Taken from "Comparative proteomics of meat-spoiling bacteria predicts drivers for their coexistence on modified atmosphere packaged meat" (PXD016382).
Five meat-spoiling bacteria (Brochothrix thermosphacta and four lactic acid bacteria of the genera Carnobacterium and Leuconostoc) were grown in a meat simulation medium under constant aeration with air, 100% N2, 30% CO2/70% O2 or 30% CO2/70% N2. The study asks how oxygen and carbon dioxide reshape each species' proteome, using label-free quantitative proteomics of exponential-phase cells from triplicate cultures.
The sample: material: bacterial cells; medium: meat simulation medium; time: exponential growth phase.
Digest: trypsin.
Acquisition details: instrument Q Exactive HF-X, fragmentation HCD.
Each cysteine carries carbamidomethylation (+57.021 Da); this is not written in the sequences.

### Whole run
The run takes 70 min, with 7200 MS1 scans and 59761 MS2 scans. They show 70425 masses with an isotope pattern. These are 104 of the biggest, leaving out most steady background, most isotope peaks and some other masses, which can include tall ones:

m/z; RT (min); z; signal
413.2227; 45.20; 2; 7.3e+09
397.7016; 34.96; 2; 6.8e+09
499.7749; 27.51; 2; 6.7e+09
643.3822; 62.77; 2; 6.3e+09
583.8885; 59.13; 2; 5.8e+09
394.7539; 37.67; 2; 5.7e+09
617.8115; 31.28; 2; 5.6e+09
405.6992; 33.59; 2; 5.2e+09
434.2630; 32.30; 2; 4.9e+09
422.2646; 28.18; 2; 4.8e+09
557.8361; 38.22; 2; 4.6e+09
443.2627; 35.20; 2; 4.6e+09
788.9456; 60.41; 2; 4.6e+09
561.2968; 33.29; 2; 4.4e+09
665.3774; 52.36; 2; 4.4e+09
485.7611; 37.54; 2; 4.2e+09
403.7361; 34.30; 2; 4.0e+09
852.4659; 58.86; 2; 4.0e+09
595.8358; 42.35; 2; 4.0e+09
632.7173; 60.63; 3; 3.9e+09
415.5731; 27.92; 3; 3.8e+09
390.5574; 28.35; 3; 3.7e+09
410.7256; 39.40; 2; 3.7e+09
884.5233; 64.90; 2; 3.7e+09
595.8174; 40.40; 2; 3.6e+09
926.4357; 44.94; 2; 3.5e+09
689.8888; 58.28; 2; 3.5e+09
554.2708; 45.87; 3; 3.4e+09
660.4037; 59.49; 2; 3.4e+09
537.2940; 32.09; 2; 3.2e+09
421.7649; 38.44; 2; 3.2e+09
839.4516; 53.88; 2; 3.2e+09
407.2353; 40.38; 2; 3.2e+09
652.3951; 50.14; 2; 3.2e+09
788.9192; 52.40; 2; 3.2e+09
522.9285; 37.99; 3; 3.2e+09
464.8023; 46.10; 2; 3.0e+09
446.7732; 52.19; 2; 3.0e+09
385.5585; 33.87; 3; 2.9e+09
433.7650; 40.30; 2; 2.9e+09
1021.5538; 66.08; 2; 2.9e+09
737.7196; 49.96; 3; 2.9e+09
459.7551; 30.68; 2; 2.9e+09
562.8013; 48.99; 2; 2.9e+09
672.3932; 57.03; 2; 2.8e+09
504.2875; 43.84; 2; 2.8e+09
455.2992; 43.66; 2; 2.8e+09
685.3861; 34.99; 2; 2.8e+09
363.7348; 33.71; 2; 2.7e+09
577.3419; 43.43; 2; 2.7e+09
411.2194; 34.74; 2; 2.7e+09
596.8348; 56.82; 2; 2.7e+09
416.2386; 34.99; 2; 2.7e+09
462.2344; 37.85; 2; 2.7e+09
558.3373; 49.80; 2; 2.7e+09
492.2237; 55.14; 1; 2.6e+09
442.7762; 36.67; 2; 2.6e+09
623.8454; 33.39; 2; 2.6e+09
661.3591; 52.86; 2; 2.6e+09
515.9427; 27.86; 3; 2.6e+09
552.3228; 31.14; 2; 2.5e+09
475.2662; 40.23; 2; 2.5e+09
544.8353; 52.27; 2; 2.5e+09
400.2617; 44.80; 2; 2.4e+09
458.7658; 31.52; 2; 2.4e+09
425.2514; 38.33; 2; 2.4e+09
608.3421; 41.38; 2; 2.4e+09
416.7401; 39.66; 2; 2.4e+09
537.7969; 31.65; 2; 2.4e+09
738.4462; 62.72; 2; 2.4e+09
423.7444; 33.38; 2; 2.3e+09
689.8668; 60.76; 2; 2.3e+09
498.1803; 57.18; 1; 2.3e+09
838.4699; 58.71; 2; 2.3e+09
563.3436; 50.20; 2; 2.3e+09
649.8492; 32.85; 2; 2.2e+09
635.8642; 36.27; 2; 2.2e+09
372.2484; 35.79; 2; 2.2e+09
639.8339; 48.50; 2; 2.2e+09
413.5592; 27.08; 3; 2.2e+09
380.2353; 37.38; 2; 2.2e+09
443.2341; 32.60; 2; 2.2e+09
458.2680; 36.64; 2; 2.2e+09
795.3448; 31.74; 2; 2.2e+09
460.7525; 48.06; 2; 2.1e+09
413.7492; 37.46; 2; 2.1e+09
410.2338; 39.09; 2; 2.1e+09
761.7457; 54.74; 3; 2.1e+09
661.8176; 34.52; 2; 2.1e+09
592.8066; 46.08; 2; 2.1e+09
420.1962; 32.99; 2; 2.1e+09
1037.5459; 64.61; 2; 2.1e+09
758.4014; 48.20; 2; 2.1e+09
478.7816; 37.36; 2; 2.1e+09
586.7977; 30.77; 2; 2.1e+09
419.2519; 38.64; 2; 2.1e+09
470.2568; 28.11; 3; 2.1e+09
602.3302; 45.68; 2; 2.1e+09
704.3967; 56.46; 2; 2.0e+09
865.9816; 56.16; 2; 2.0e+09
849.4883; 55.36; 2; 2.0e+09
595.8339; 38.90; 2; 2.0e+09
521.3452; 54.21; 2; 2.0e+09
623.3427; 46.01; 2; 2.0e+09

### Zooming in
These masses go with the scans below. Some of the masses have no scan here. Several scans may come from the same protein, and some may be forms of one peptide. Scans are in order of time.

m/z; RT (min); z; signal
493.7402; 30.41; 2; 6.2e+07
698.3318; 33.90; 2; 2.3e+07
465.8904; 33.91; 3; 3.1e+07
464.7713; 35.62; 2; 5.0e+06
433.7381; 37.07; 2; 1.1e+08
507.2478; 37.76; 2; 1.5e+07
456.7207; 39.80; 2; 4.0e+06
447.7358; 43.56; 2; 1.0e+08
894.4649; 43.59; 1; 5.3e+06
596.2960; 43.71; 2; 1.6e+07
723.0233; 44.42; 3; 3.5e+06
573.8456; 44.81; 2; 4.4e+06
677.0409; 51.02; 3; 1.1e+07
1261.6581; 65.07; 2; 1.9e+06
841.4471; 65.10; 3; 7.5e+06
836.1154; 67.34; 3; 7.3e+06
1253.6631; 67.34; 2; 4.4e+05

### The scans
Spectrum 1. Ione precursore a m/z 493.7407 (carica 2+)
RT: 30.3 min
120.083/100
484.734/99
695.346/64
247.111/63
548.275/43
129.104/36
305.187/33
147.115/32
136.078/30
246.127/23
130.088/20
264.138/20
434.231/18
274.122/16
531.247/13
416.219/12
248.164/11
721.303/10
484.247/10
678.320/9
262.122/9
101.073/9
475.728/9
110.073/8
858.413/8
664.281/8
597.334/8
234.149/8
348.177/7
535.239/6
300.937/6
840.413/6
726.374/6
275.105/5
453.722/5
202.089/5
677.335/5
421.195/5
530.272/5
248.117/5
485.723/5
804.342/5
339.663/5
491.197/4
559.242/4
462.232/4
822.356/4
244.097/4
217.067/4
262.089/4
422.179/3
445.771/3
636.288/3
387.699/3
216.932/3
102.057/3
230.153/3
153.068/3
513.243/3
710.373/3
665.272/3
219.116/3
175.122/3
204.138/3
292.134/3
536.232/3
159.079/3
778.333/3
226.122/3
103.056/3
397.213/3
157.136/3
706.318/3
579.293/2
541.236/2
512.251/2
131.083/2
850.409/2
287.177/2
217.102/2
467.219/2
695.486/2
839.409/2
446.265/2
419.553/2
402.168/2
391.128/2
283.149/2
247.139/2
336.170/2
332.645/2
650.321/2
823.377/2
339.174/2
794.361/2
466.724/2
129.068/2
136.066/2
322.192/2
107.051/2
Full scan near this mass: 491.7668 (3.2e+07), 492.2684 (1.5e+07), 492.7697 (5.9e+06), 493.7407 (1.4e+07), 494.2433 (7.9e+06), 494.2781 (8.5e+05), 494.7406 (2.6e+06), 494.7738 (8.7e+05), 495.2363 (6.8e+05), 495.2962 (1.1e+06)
Interpreted peaks: 147.115 y1, 248.164 y2, 305.187 y3, 434.231 y4, 548.275 y5, 695.346 y6, 348.177 y6++, 858.413 y7, 292.134 b2, 129.104 y1-H2O, 130.088 y1-NH3, 230.153 y2-H2O, 287.177 y3-H2O, 416.219 y4-H2O, 531.247 y5-NH3, 677.335 y6-H2O, 678.320 y6-NH3, 339.174 y6-H2O++, 339.663 y6-NH3++, 274.122 b2-H2O, 275.105 b2-NH3, 421.195 b3-H2O, 422.179 b3-NH3, 535.239 b4-H2O, 664.281 b5-H2O, 665.272 b5-NH3, 721.303 b6-H2O, 822.356 b7-H2O, 101.073 a1, 264.138 a2, 484.734 prec-H2O++, 131.083 int(GT-CO), 159.079 int(GT), 244.097 int(NE), 262.122 int(FN), 402.168 int(NEGT), 102.057 imm E, 120.083 imm F, 136.078 imm Y
Plausible peptides:
  QYFNEGTK, probability 99%
Probably mixed in: M(+15.99)NELSYSK [z=2] - 234.149 y2, 262.089 b2, 397.213 y3, 484.247 y4, 597.334 y5, 726.374 y6

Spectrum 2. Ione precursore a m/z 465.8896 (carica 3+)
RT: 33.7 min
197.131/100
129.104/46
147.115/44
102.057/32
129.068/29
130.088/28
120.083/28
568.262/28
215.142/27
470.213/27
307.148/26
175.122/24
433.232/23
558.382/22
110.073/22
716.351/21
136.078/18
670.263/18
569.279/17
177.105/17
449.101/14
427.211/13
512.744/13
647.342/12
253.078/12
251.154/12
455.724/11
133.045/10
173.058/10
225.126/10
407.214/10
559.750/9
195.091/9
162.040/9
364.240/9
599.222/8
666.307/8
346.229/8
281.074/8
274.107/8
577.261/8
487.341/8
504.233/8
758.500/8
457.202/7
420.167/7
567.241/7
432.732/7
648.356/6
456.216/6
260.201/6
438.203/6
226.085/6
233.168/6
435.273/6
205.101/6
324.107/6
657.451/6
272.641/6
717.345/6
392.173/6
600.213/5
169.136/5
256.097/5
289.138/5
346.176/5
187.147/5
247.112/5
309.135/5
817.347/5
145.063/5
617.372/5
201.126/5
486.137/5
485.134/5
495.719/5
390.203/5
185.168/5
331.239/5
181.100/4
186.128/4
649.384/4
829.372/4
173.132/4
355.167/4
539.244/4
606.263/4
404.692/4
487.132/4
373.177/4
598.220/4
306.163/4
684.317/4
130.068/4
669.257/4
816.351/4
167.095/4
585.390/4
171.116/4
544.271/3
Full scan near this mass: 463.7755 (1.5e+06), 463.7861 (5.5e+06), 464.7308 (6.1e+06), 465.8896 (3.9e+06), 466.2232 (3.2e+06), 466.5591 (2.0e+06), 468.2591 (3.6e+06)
Interpreted peaks: 147.115 y1, 307.148 y2, 470.213 y3, 569.279 y4, 716.351 y5, 427.211 y6++, 455.724 y7++, 512.744 y8++, 577.261 y9++, 129.104 y1-H2O, 130.088 y1-NH3, 289.138 y2-H2O, 504.233 y8-NH3++, 568.262 y9-H2O++, 225.126 b2-H2O, 102.057 a1, 215.142 a2, 309.135 int(NGH), 110.073 imm H, 120.083 imm F, 133.045 imm C(cam), 136.078 imm Y
Plausible peptides:
  EIENGHFVYCK, probability 99%

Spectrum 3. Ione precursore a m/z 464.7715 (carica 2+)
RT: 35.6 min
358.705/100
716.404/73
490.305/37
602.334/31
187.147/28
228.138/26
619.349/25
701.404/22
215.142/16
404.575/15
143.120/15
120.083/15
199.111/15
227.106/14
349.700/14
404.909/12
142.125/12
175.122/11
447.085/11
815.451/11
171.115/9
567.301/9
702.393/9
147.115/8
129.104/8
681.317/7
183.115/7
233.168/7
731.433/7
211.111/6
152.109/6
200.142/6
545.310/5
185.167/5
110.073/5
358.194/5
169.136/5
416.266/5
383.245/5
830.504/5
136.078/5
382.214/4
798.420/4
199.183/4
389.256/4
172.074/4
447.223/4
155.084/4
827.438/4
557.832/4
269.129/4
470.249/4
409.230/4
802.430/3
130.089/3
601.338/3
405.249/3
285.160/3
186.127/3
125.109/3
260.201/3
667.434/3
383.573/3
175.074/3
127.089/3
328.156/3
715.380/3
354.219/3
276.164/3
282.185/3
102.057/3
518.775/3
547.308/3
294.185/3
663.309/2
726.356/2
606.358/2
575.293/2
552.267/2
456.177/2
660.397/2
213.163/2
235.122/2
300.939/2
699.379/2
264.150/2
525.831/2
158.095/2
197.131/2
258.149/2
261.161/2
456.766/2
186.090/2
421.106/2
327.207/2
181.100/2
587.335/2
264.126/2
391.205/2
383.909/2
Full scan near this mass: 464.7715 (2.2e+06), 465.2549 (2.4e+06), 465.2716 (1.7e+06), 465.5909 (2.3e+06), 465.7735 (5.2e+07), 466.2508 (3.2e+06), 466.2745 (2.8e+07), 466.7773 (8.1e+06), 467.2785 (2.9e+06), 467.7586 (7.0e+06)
Interpreted peaks: 175.122 y1, 416.266 y3, 545.310 y4, 602.334 y5, 701.404 y6, 815.451 y7, 228.138 b2, 327.207 b3, 158.095 y1-NH3, 798.420 y7-NH3, 211.111 b2-NH3, 200.142 a2, 102.057 imm E
Plausible peptides:
  LNVGEQIR, probability 99%

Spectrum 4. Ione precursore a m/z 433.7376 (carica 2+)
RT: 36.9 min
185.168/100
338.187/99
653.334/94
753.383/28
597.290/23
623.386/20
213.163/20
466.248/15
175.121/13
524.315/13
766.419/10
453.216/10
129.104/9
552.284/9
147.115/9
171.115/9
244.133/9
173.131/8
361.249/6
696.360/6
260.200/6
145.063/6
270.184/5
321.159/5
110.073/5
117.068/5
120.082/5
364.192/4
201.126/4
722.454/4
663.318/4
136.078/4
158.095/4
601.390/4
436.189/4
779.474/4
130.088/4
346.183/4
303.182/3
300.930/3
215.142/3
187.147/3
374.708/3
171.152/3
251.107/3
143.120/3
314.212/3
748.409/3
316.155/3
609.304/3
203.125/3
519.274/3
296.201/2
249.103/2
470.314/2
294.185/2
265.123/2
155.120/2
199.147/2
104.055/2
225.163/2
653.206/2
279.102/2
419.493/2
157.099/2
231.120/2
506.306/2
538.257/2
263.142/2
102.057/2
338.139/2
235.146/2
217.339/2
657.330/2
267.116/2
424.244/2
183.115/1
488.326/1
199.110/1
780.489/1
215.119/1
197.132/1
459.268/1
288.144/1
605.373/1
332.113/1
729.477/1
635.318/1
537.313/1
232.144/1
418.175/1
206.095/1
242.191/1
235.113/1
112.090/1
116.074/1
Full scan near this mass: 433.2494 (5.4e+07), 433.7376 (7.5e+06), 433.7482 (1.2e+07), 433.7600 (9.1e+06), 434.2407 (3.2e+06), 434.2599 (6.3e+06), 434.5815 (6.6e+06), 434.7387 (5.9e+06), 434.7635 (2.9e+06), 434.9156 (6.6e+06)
Interpreted peaks: 175.121 y1, 232.144 y2, 303.182 y3, 466.248 y4, 597.290 y5, 696.360 y6, 753.383 y7, 171.115 b2, 270.184 b3, 158.095 y1-NH3, 215.119 y2-NH3, 143.120 a2, 242.191 a3, 104.055 imm M, 112.090 imm R-NH3, 136.078 imm Y
Plausible peptides:
  IGVMYAGR, probability 99%
Probably mixed in: SGVVYTIK [z=2] - 145.063 b2, 147.115 y1, 244.133 b3, 260.200 y2, 361.249 y3, 524.315 y4, 623.386 y5, 722.454 y6, 779.474 y7

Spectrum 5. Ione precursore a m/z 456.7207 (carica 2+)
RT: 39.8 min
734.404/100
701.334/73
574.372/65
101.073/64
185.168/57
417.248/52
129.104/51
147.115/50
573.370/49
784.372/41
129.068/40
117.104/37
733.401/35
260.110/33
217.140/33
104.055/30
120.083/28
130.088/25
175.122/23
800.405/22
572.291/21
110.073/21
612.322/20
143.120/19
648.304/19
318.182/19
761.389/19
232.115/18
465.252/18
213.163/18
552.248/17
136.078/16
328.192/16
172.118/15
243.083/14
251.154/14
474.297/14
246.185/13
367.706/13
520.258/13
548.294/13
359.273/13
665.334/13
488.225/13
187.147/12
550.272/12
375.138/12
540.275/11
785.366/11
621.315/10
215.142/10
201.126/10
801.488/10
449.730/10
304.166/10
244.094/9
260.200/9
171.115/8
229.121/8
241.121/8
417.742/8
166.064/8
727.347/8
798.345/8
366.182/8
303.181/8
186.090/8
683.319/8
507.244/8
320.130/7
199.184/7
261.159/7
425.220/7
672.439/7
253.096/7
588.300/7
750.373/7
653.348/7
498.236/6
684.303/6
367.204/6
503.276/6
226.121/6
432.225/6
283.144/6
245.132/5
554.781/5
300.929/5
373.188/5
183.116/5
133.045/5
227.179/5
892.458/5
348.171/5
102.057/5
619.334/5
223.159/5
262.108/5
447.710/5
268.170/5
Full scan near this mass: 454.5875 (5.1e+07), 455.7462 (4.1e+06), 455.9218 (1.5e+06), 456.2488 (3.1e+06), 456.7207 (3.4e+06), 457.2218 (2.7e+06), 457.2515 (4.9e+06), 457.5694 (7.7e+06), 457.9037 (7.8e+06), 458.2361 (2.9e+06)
Interpreted peaks: 147.115 y1, 261.159 y2, 318.182 y3, 465.252 y4, 612.322 y5, 727.347 y6, 784.372 y7, 129.068 b2, 186.090 b3, 129.104 y1-H2O, 130.088 y1-NH3, 101.073 a2, 447.710 prec-H2O++, 120.083 imm F
Plausible peptides:
  GAGDFFGNK, probability 99%

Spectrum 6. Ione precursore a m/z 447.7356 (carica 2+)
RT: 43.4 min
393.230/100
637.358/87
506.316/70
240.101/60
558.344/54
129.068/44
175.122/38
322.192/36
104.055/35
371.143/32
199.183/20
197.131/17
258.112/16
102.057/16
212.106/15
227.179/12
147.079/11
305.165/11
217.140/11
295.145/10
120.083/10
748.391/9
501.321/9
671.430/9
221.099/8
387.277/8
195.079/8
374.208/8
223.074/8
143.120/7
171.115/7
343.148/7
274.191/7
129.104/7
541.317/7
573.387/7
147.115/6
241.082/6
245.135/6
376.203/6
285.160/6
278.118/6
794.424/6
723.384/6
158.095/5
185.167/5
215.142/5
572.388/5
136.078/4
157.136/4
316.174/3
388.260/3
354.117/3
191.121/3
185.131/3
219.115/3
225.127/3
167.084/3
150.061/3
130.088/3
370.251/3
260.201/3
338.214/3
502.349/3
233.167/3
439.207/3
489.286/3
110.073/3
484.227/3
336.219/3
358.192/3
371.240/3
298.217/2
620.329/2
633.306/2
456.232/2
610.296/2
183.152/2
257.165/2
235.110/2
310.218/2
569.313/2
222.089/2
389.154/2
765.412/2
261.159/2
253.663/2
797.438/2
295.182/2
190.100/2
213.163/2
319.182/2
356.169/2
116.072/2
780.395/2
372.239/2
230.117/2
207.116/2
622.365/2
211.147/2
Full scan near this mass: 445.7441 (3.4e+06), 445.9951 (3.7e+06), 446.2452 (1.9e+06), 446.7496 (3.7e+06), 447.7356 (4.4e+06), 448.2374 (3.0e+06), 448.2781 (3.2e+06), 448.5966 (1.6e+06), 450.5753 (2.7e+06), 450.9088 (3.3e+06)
Interpreted peaks: 175.122 y1, 322.192 y2, 393.230 y3, 506.316 y4, 253.663 y4++, 637.358 y5, 319.182 y5++, 765.412 y6, 258.112 b2, 389.154 b3, 158.095 y1-NH3, 305.165 y2-NH3, 376.203 y3-NH3, 489.286 y4-NH3, 620.329 y5-NH3, 748.391 y6-NH3, 240.101 b2-H2O, 241.082 b2-NH3, 371.143 b3-H2O, 484.227 b4-H2O, 102.057 a1, 230.117 a2, 157.136 int(LA-CO), 185.131 int(LA), 191.121 int(AF-CO), 217.140 int(ML-CO), 219.115 int(AF), 245.135 int(ML), 316.174 int(MLA), 104.055 imm M, 120.083 imm F
Plausible peptides:
  EQMLAFR, probability 99%

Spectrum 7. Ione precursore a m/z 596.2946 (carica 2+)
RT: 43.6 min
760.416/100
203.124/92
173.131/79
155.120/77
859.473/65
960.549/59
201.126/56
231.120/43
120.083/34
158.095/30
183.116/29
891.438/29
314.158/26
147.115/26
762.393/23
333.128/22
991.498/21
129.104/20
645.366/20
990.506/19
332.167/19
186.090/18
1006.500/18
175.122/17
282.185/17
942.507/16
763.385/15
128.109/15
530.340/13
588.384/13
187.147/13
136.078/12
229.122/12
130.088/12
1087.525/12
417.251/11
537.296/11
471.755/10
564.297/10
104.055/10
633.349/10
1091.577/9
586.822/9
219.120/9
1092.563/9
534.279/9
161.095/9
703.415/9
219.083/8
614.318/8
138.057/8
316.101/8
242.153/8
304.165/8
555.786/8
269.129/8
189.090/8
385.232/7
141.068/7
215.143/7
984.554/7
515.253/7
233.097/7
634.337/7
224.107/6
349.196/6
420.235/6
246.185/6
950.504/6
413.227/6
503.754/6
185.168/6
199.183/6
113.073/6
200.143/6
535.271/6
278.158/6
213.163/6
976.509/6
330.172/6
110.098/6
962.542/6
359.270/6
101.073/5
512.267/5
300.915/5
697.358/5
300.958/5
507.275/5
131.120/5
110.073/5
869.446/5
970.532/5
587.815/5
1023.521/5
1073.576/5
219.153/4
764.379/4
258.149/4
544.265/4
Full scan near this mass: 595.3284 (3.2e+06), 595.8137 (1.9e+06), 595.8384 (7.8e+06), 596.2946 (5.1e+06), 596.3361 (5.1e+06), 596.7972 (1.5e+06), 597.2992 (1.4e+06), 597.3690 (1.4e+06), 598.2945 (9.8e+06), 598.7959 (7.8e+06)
Interpreted peaks: 175.122 y1, 304.165 y2, 417.251 y3, 530.340 y4, 645.366 y5, 859.473 y7, 1006.500 y8, 503.754 y8++, 186.090 b2, 333.128 b3, 942.507 y8-CH4SO, 471.755 y8-CH4SO++, 269.129 b3-CH4SO, 316.101 b3-NH3, 158.095 a2, 564.297 prec-CH4SO++, 104.055 imm M
Plausible peptides:
  NAM(+15.99)VDDLLER, probability 90%
Probably mixed in: VTVEEVNAAMK [z=2] - 147.115 y1, 201.126 b2, 278.158 y2, 349.196 y3, 420.235 y4, 534.279 y5, 633.349 y6, 762.393 y7, 891.438 y8, 990.506 y9

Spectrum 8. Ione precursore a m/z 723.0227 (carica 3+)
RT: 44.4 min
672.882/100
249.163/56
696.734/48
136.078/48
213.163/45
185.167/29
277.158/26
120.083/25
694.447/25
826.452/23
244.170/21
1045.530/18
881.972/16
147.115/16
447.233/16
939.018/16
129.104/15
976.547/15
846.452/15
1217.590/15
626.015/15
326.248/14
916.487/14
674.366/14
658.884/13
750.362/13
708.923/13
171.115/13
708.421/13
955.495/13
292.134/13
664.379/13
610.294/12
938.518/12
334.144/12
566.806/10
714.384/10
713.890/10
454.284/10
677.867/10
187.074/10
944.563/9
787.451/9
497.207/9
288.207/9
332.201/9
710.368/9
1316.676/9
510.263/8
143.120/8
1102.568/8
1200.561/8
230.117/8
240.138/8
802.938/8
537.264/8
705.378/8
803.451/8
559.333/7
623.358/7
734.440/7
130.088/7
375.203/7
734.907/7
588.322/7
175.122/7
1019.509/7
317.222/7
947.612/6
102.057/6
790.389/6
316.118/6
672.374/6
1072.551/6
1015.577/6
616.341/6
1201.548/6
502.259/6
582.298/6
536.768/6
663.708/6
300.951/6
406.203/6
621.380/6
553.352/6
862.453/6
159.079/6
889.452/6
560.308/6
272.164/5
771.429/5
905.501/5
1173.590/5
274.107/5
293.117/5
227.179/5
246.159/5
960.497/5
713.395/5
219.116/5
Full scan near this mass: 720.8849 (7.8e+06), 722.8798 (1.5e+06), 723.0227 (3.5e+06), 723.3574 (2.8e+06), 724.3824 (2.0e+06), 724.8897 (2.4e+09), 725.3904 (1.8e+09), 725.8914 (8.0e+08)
Interpreted peaks: 147.115 y1, 317.222 y3, 454.284 y4, 553.352 y5, 826.452 y8, 955.495 y9, 1102.568 y10, 1217.590 y11, 1316.676 y12, 277.158 b2, 406.203 b3, 129.104 y1-H2O, 130.088 y1-NH3, 1200.561 y11-NH3, 249.163 a2, 274.107 int(SGE), 334.144 int(FEG), 102.057 imm E, 120.083 imm F, 136.078 imm Y
Plausible peptides:
  LYEATSGEVDFEGTDVHAVK, probability 99%

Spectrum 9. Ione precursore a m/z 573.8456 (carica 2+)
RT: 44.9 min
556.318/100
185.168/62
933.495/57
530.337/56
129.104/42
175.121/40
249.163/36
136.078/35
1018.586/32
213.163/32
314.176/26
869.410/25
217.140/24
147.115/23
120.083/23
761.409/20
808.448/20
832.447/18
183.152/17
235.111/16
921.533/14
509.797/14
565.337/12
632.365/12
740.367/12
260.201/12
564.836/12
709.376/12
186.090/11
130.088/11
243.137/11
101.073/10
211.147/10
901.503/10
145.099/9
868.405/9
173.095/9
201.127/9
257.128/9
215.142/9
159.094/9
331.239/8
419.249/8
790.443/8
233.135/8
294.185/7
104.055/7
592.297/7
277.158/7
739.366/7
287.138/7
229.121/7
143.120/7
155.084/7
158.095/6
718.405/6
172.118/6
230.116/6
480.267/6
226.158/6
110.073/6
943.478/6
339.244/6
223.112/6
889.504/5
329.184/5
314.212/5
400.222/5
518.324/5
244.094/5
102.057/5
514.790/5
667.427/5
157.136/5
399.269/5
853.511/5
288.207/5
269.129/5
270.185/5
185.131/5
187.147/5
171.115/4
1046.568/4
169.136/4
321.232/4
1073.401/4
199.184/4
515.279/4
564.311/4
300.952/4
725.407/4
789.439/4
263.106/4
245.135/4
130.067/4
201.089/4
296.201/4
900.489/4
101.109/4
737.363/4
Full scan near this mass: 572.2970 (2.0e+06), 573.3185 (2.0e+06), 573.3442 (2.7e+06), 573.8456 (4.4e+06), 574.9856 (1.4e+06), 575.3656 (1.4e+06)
Interpreted peaks: 147.115 y1, 294.185 y2, 480.267 y3, 709.376 y5, 808.448 y6, 921.533 y7, 1018.586 y8, 509.797 y8++, 226.158 b2, 339.244 b3, 270.185 b5++, 667.427 b6, 853.511 b7, 129.104 y1-H2O, 130.088 y1-NH3, 277.158 y2-NH3, 790.443 y6-H2O, 321.232 b3-H2O, 211.147 b4-NH3++, 101.109 a1, 564.836 prec-H2O++, 565.337 prec-NH3++, 101.073 imm Q, 120.083 imm F, 159.094 imm W
Plausible peptides:
  KPIVTQWFK, probability 99%

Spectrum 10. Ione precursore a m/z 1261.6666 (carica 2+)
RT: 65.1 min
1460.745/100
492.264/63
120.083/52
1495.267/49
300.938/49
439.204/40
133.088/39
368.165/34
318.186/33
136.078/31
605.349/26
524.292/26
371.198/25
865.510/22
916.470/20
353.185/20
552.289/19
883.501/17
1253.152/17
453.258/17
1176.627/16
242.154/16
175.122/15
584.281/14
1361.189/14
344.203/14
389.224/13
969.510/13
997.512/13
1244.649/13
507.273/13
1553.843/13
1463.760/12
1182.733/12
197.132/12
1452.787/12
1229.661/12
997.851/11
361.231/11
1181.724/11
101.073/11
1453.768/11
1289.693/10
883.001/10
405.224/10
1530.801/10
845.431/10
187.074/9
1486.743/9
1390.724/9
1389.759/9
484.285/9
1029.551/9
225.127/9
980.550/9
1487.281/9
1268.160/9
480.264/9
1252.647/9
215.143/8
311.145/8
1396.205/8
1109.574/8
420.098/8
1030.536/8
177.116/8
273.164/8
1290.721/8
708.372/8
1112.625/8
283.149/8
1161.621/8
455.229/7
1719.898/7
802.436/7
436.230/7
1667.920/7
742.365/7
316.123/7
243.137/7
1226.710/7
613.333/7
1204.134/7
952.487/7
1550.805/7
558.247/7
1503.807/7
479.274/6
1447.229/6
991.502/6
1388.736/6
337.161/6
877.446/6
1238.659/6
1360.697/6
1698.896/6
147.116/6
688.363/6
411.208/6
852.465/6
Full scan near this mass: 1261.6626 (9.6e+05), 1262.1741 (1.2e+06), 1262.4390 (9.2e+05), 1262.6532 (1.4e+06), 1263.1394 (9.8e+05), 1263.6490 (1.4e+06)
Interpreted peaks: 147.116 y1, 708.372 y6, 845.431 y7, 916.470 y8, 1029.551 y9, 1176.627 y10, 1452.787 y12, 1553.843 y13, 243.137 b2, 371.198 b3, 484.285 b4, 613.333 b5, 742.365 b6, 969.510 b8, 852.465 y8-CH4SO, 1112.625 y10-CH4SO, 225.127 b2-H2O, 353.185 b3-H2O, 952.487 b8-NH3, 215.143 a2, 1229.661 prec-CH4SO++, 1252.647 prec-H2O++, 1253.152 prec-NH3++, 101.073 imm Q, 120.083 imm F, 136.078 imm Y
Plausible peptides:
  ELQLEENLTYLFIAHDLSM(+15.99)VK, probability 99%

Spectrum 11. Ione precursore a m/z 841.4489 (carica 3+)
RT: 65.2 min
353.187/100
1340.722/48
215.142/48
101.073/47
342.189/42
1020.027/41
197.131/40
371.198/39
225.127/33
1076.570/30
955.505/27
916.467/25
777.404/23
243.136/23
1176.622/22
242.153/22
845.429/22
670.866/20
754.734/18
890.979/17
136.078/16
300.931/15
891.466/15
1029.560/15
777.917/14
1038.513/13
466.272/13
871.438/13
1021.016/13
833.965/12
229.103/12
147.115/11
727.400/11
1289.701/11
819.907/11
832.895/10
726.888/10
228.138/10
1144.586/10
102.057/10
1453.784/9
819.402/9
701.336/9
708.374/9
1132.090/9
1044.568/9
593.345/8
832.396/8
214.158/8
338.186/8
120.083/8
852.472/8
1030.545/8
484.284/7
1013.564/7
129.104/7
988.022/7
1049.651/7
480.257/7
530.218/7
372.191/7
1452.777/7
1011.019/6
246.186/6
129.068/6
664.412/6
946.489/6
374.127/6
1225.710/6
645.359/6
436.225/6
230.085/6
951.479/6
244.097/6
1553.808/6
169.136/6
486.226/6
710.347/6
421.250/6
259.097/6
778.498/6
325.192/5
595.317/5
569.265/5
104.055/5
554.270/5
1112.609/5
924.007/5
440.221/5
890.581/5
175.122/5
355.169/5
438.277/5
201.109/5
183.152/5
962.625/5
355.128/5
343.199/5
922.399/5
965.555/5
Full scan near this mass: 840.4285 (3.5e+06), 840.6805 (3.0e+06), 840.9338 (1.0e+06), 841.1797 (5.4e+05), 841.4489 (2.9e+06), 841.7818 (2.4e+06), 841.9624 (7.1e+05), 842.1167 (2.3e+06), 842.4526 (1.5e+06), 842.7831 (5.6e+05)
Same neutral mass as scan 10, in a different charge state and at about the same time. The peaks in common include scan 10's b4, y1, y6, y7, y8, y9, y10 and y12.
Interpreted peaks: 147.115 y1, 246.186 y2, 480.257 y4, 593.345 y5, 708.374 y6, 845.429 y7, 916.467 y8, 1029.560 y9, 1176.622 y10, 1289.701 y11, 645.359 y11++, 1452.777 y12, 726.888 y12++, 1553.808 y13, 833.965 y14++, 890.979 y15++, 955.505 y16++, 1020.027 y17++, 1076.570 y18++, 243.136 b2, 371.198 b3, 484.284 b4, 129.104 y1-H2O, 852.472 y8-CH4SO, 965.555 y9-CH4SO, 1225.710 y11-CH4SO, 946.489 y16-H2O++, 988.022 y17-CH4SO++, 1011.019 y17-H2O++, 1044.568 y18-CH4SO++, 1132.090 y19-NH3++, 225.127 b2-H2O, 353.187 b3-H2O, 466.272 b4-H2O, 595.317 b5-H2O, 951.479 b8-H2O, 102.057 a1, 215.142 a2, 343.199 a3, 214.158 int(LQ-CO), 228.138 int(NL), 242.153 int(LQ), 244.097 int(EN), 259.097 int(EE), 486.226 int(LEEN), 101.073 imm Q, 104.055 imm M, 120.083 imm F, 136.078 imm Y, 1453.784 y12 13C
Plausible peptides:
  ELQLEENLTYLFIAHDLSM(+15.99)VK, probability 99%

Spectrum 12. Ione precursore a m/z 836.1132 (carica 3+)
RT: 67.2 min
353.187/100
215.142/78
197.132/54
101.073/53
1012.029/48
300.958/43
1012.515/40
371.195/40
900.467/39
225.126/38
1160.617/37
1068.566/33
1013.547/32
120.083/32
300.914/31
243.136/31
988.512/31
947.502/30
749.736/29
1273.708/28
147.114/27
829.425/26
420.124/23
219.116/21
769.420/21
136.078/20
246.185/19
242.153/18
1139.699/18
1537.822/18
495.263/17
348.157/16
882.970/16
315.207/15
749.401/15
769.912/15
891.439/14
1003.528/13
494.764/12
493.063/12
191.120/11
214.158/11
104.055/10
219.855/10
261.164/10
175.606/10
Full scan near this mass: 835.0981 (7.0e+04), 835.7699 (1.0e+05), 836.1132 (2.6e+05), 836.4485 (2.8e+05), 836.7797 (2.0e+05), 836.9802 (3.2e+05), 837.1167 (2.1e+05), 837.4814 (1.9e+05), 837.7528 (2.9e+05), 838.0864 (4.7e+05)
Compared with scan 10, the neutral mass is about 16.00 Da lighter. Recurring here: that scan's b2, b3 and y1. Shifted by that mass: that scan's y7 to 829.425, y8 to 900.467, y9 to 1013.547, y10 to 1160.617, y13 to 1537.822.
Interpreted peaks: 147.114 y1, 246.185 y2, 829.425 y7, 900.467 y8, 1013.547 y9, 1160.617 y10, 1273.708 y11, 1537.822 y13, 769.420 y13++, 882.970 y15++, 947.502 y16++, 1012.029 y17++, 1068.566 y18++, 243.136 b2, 371.195 b3, 225.126 b2-H2O, 353.187 b3-H2O, 215.142 a2, 214.158 int(LQ-CO), 242.153 int(LQ), 261.164 int(LF), 101.073 imm Q, 104.055 imm M, 120.083 imm F, 136.078 imm Y
Plausible peptides:
  ELQLEENLTYLFIAHDLSMVK, probability 99%

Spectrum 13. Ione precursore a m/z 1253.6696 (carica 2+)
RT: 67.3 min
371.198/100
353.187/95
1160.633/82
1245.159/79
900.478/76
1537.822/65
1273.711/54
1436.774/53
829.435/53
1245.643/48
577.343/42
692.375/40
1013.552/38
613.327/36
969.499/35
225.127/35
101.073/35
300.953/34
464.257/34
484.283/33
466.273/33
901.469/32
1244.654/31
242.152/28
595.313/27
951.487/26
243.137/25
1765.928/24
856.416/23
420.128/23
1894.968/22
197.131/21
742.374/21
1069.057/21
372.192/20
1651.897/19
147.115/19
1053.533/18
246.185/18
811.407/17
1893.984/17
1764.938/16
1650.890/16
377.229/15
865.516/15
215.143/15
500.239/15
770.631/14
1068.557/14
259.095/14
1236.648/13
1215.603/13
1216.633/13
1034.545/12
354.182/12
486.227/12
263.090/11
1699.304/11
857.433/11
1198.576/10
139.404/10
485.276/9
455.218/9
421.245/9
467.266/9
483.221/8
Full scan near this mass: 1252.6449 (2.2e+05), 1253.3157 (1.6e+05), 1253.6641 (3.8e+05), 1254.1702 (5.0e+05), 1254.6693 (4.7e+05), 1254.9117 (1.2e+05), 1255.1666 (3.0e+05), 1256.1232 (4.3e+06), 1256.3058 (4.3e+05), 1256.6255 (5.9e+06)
Same neutral mass as scan 12, in a different charge state and at about the same time. Recurring here: scan 12's y2, y7, y8, y9, y10, y11, y13 and y18++.
Interpreted peaks: 147.115 y1, 246.185 y2, 377.229 y3, 464.257 y4, 577.343 y5, 692.375 y6, 829.435 y7, 900.478 y8, 1013.552 y9, 1160.633 y10, 1273.711 y11, 1436.774 y12, 1537.822 y13, 1650.890 y14, 1764.938 y15, 1893.984 y16, 1068.557 y18++, 243.137 b2, 371.198 b3, 484.283 b4, 613.327 b5, 742.374 b6, 856.416 b7, 969.499 b8, 811.407 y7-H2O, 225.127 b2-H2O, 353.187 b3-H2O, 466.273 b4-H2O, 595.313 b5-H2O, 951.487 b8-H2O, 1053.533 b9-NH3, 1215.603 b10-H2O, 215.143 a2, 1244.654 prec-H2O++, 1245.159 prec-NH3++, 242.152 int(LQ), 259.095 int(EE), 486.227 int(LEEN), 500.239 int(QLEE), 101.073 imm Q, 1069.057 y18++ 13C, 1651.897 y14 13C, 1765.928 y15 13C
Plausible peptides:
  ELQLEENLTYLFIAHDLSMVK, probability 99%

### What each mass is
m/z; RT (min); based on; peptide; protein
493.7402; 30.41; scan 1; QYFNEGTK; oppF
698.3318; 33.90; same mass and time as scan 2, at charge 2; EIENGHFVYCK; oppF
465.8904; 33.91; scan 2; EIENGHFVYCK; oppF
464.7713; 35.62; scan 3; LNVGEQIR; recG
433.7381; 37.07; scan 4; IGVMYAGR; oppF
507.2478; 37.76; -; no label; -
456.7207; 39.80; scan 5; GAGDFFGNK; recG
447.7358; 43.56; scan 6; EQMLAFR; oppF
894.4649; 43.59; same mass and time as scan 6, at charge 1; EQMLAFR; oppF
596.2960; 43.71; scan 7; NAM(+15.99)VDDLLER; oppF
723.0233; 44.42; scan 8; LYEATSGEVDFEGTDVHAVK; oppF
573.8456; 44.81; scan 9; KPIVTQWFK; recG
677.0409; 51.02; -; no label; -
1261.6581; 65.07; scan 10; ELQLEENLTYLFIAHDLSM(+15.99)VK; oppF
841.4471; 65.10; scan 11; ELQLEENLTYLFIAHDLSM(+15.99)VK; oppF
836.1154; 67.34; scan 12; ELQLEENLTYLFIAHDLSMVK; oppF
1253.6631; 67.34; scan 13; ELQLEENLTYLFIAHDLSMVK; oppF

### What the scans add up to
- Scans 1, 2, 4, 6, 7, 8, 10, 11, 12 and 13: 7 peptides of ABC transporter ATP-binding protein (oppF, A0A1D2KE04). These scans cover residues 16-23, 62-81, 84-90, 131-140, 199-219, 225-232 and 291-301 of its 322 residues.
- Scans 3, 5 and 9: 3 peptides of ATP-dependent DNA helicase RecG (recG, A0A2X0SE01). These scans cover residues 107-114, 445-453 and 619-627 of its 686 residues.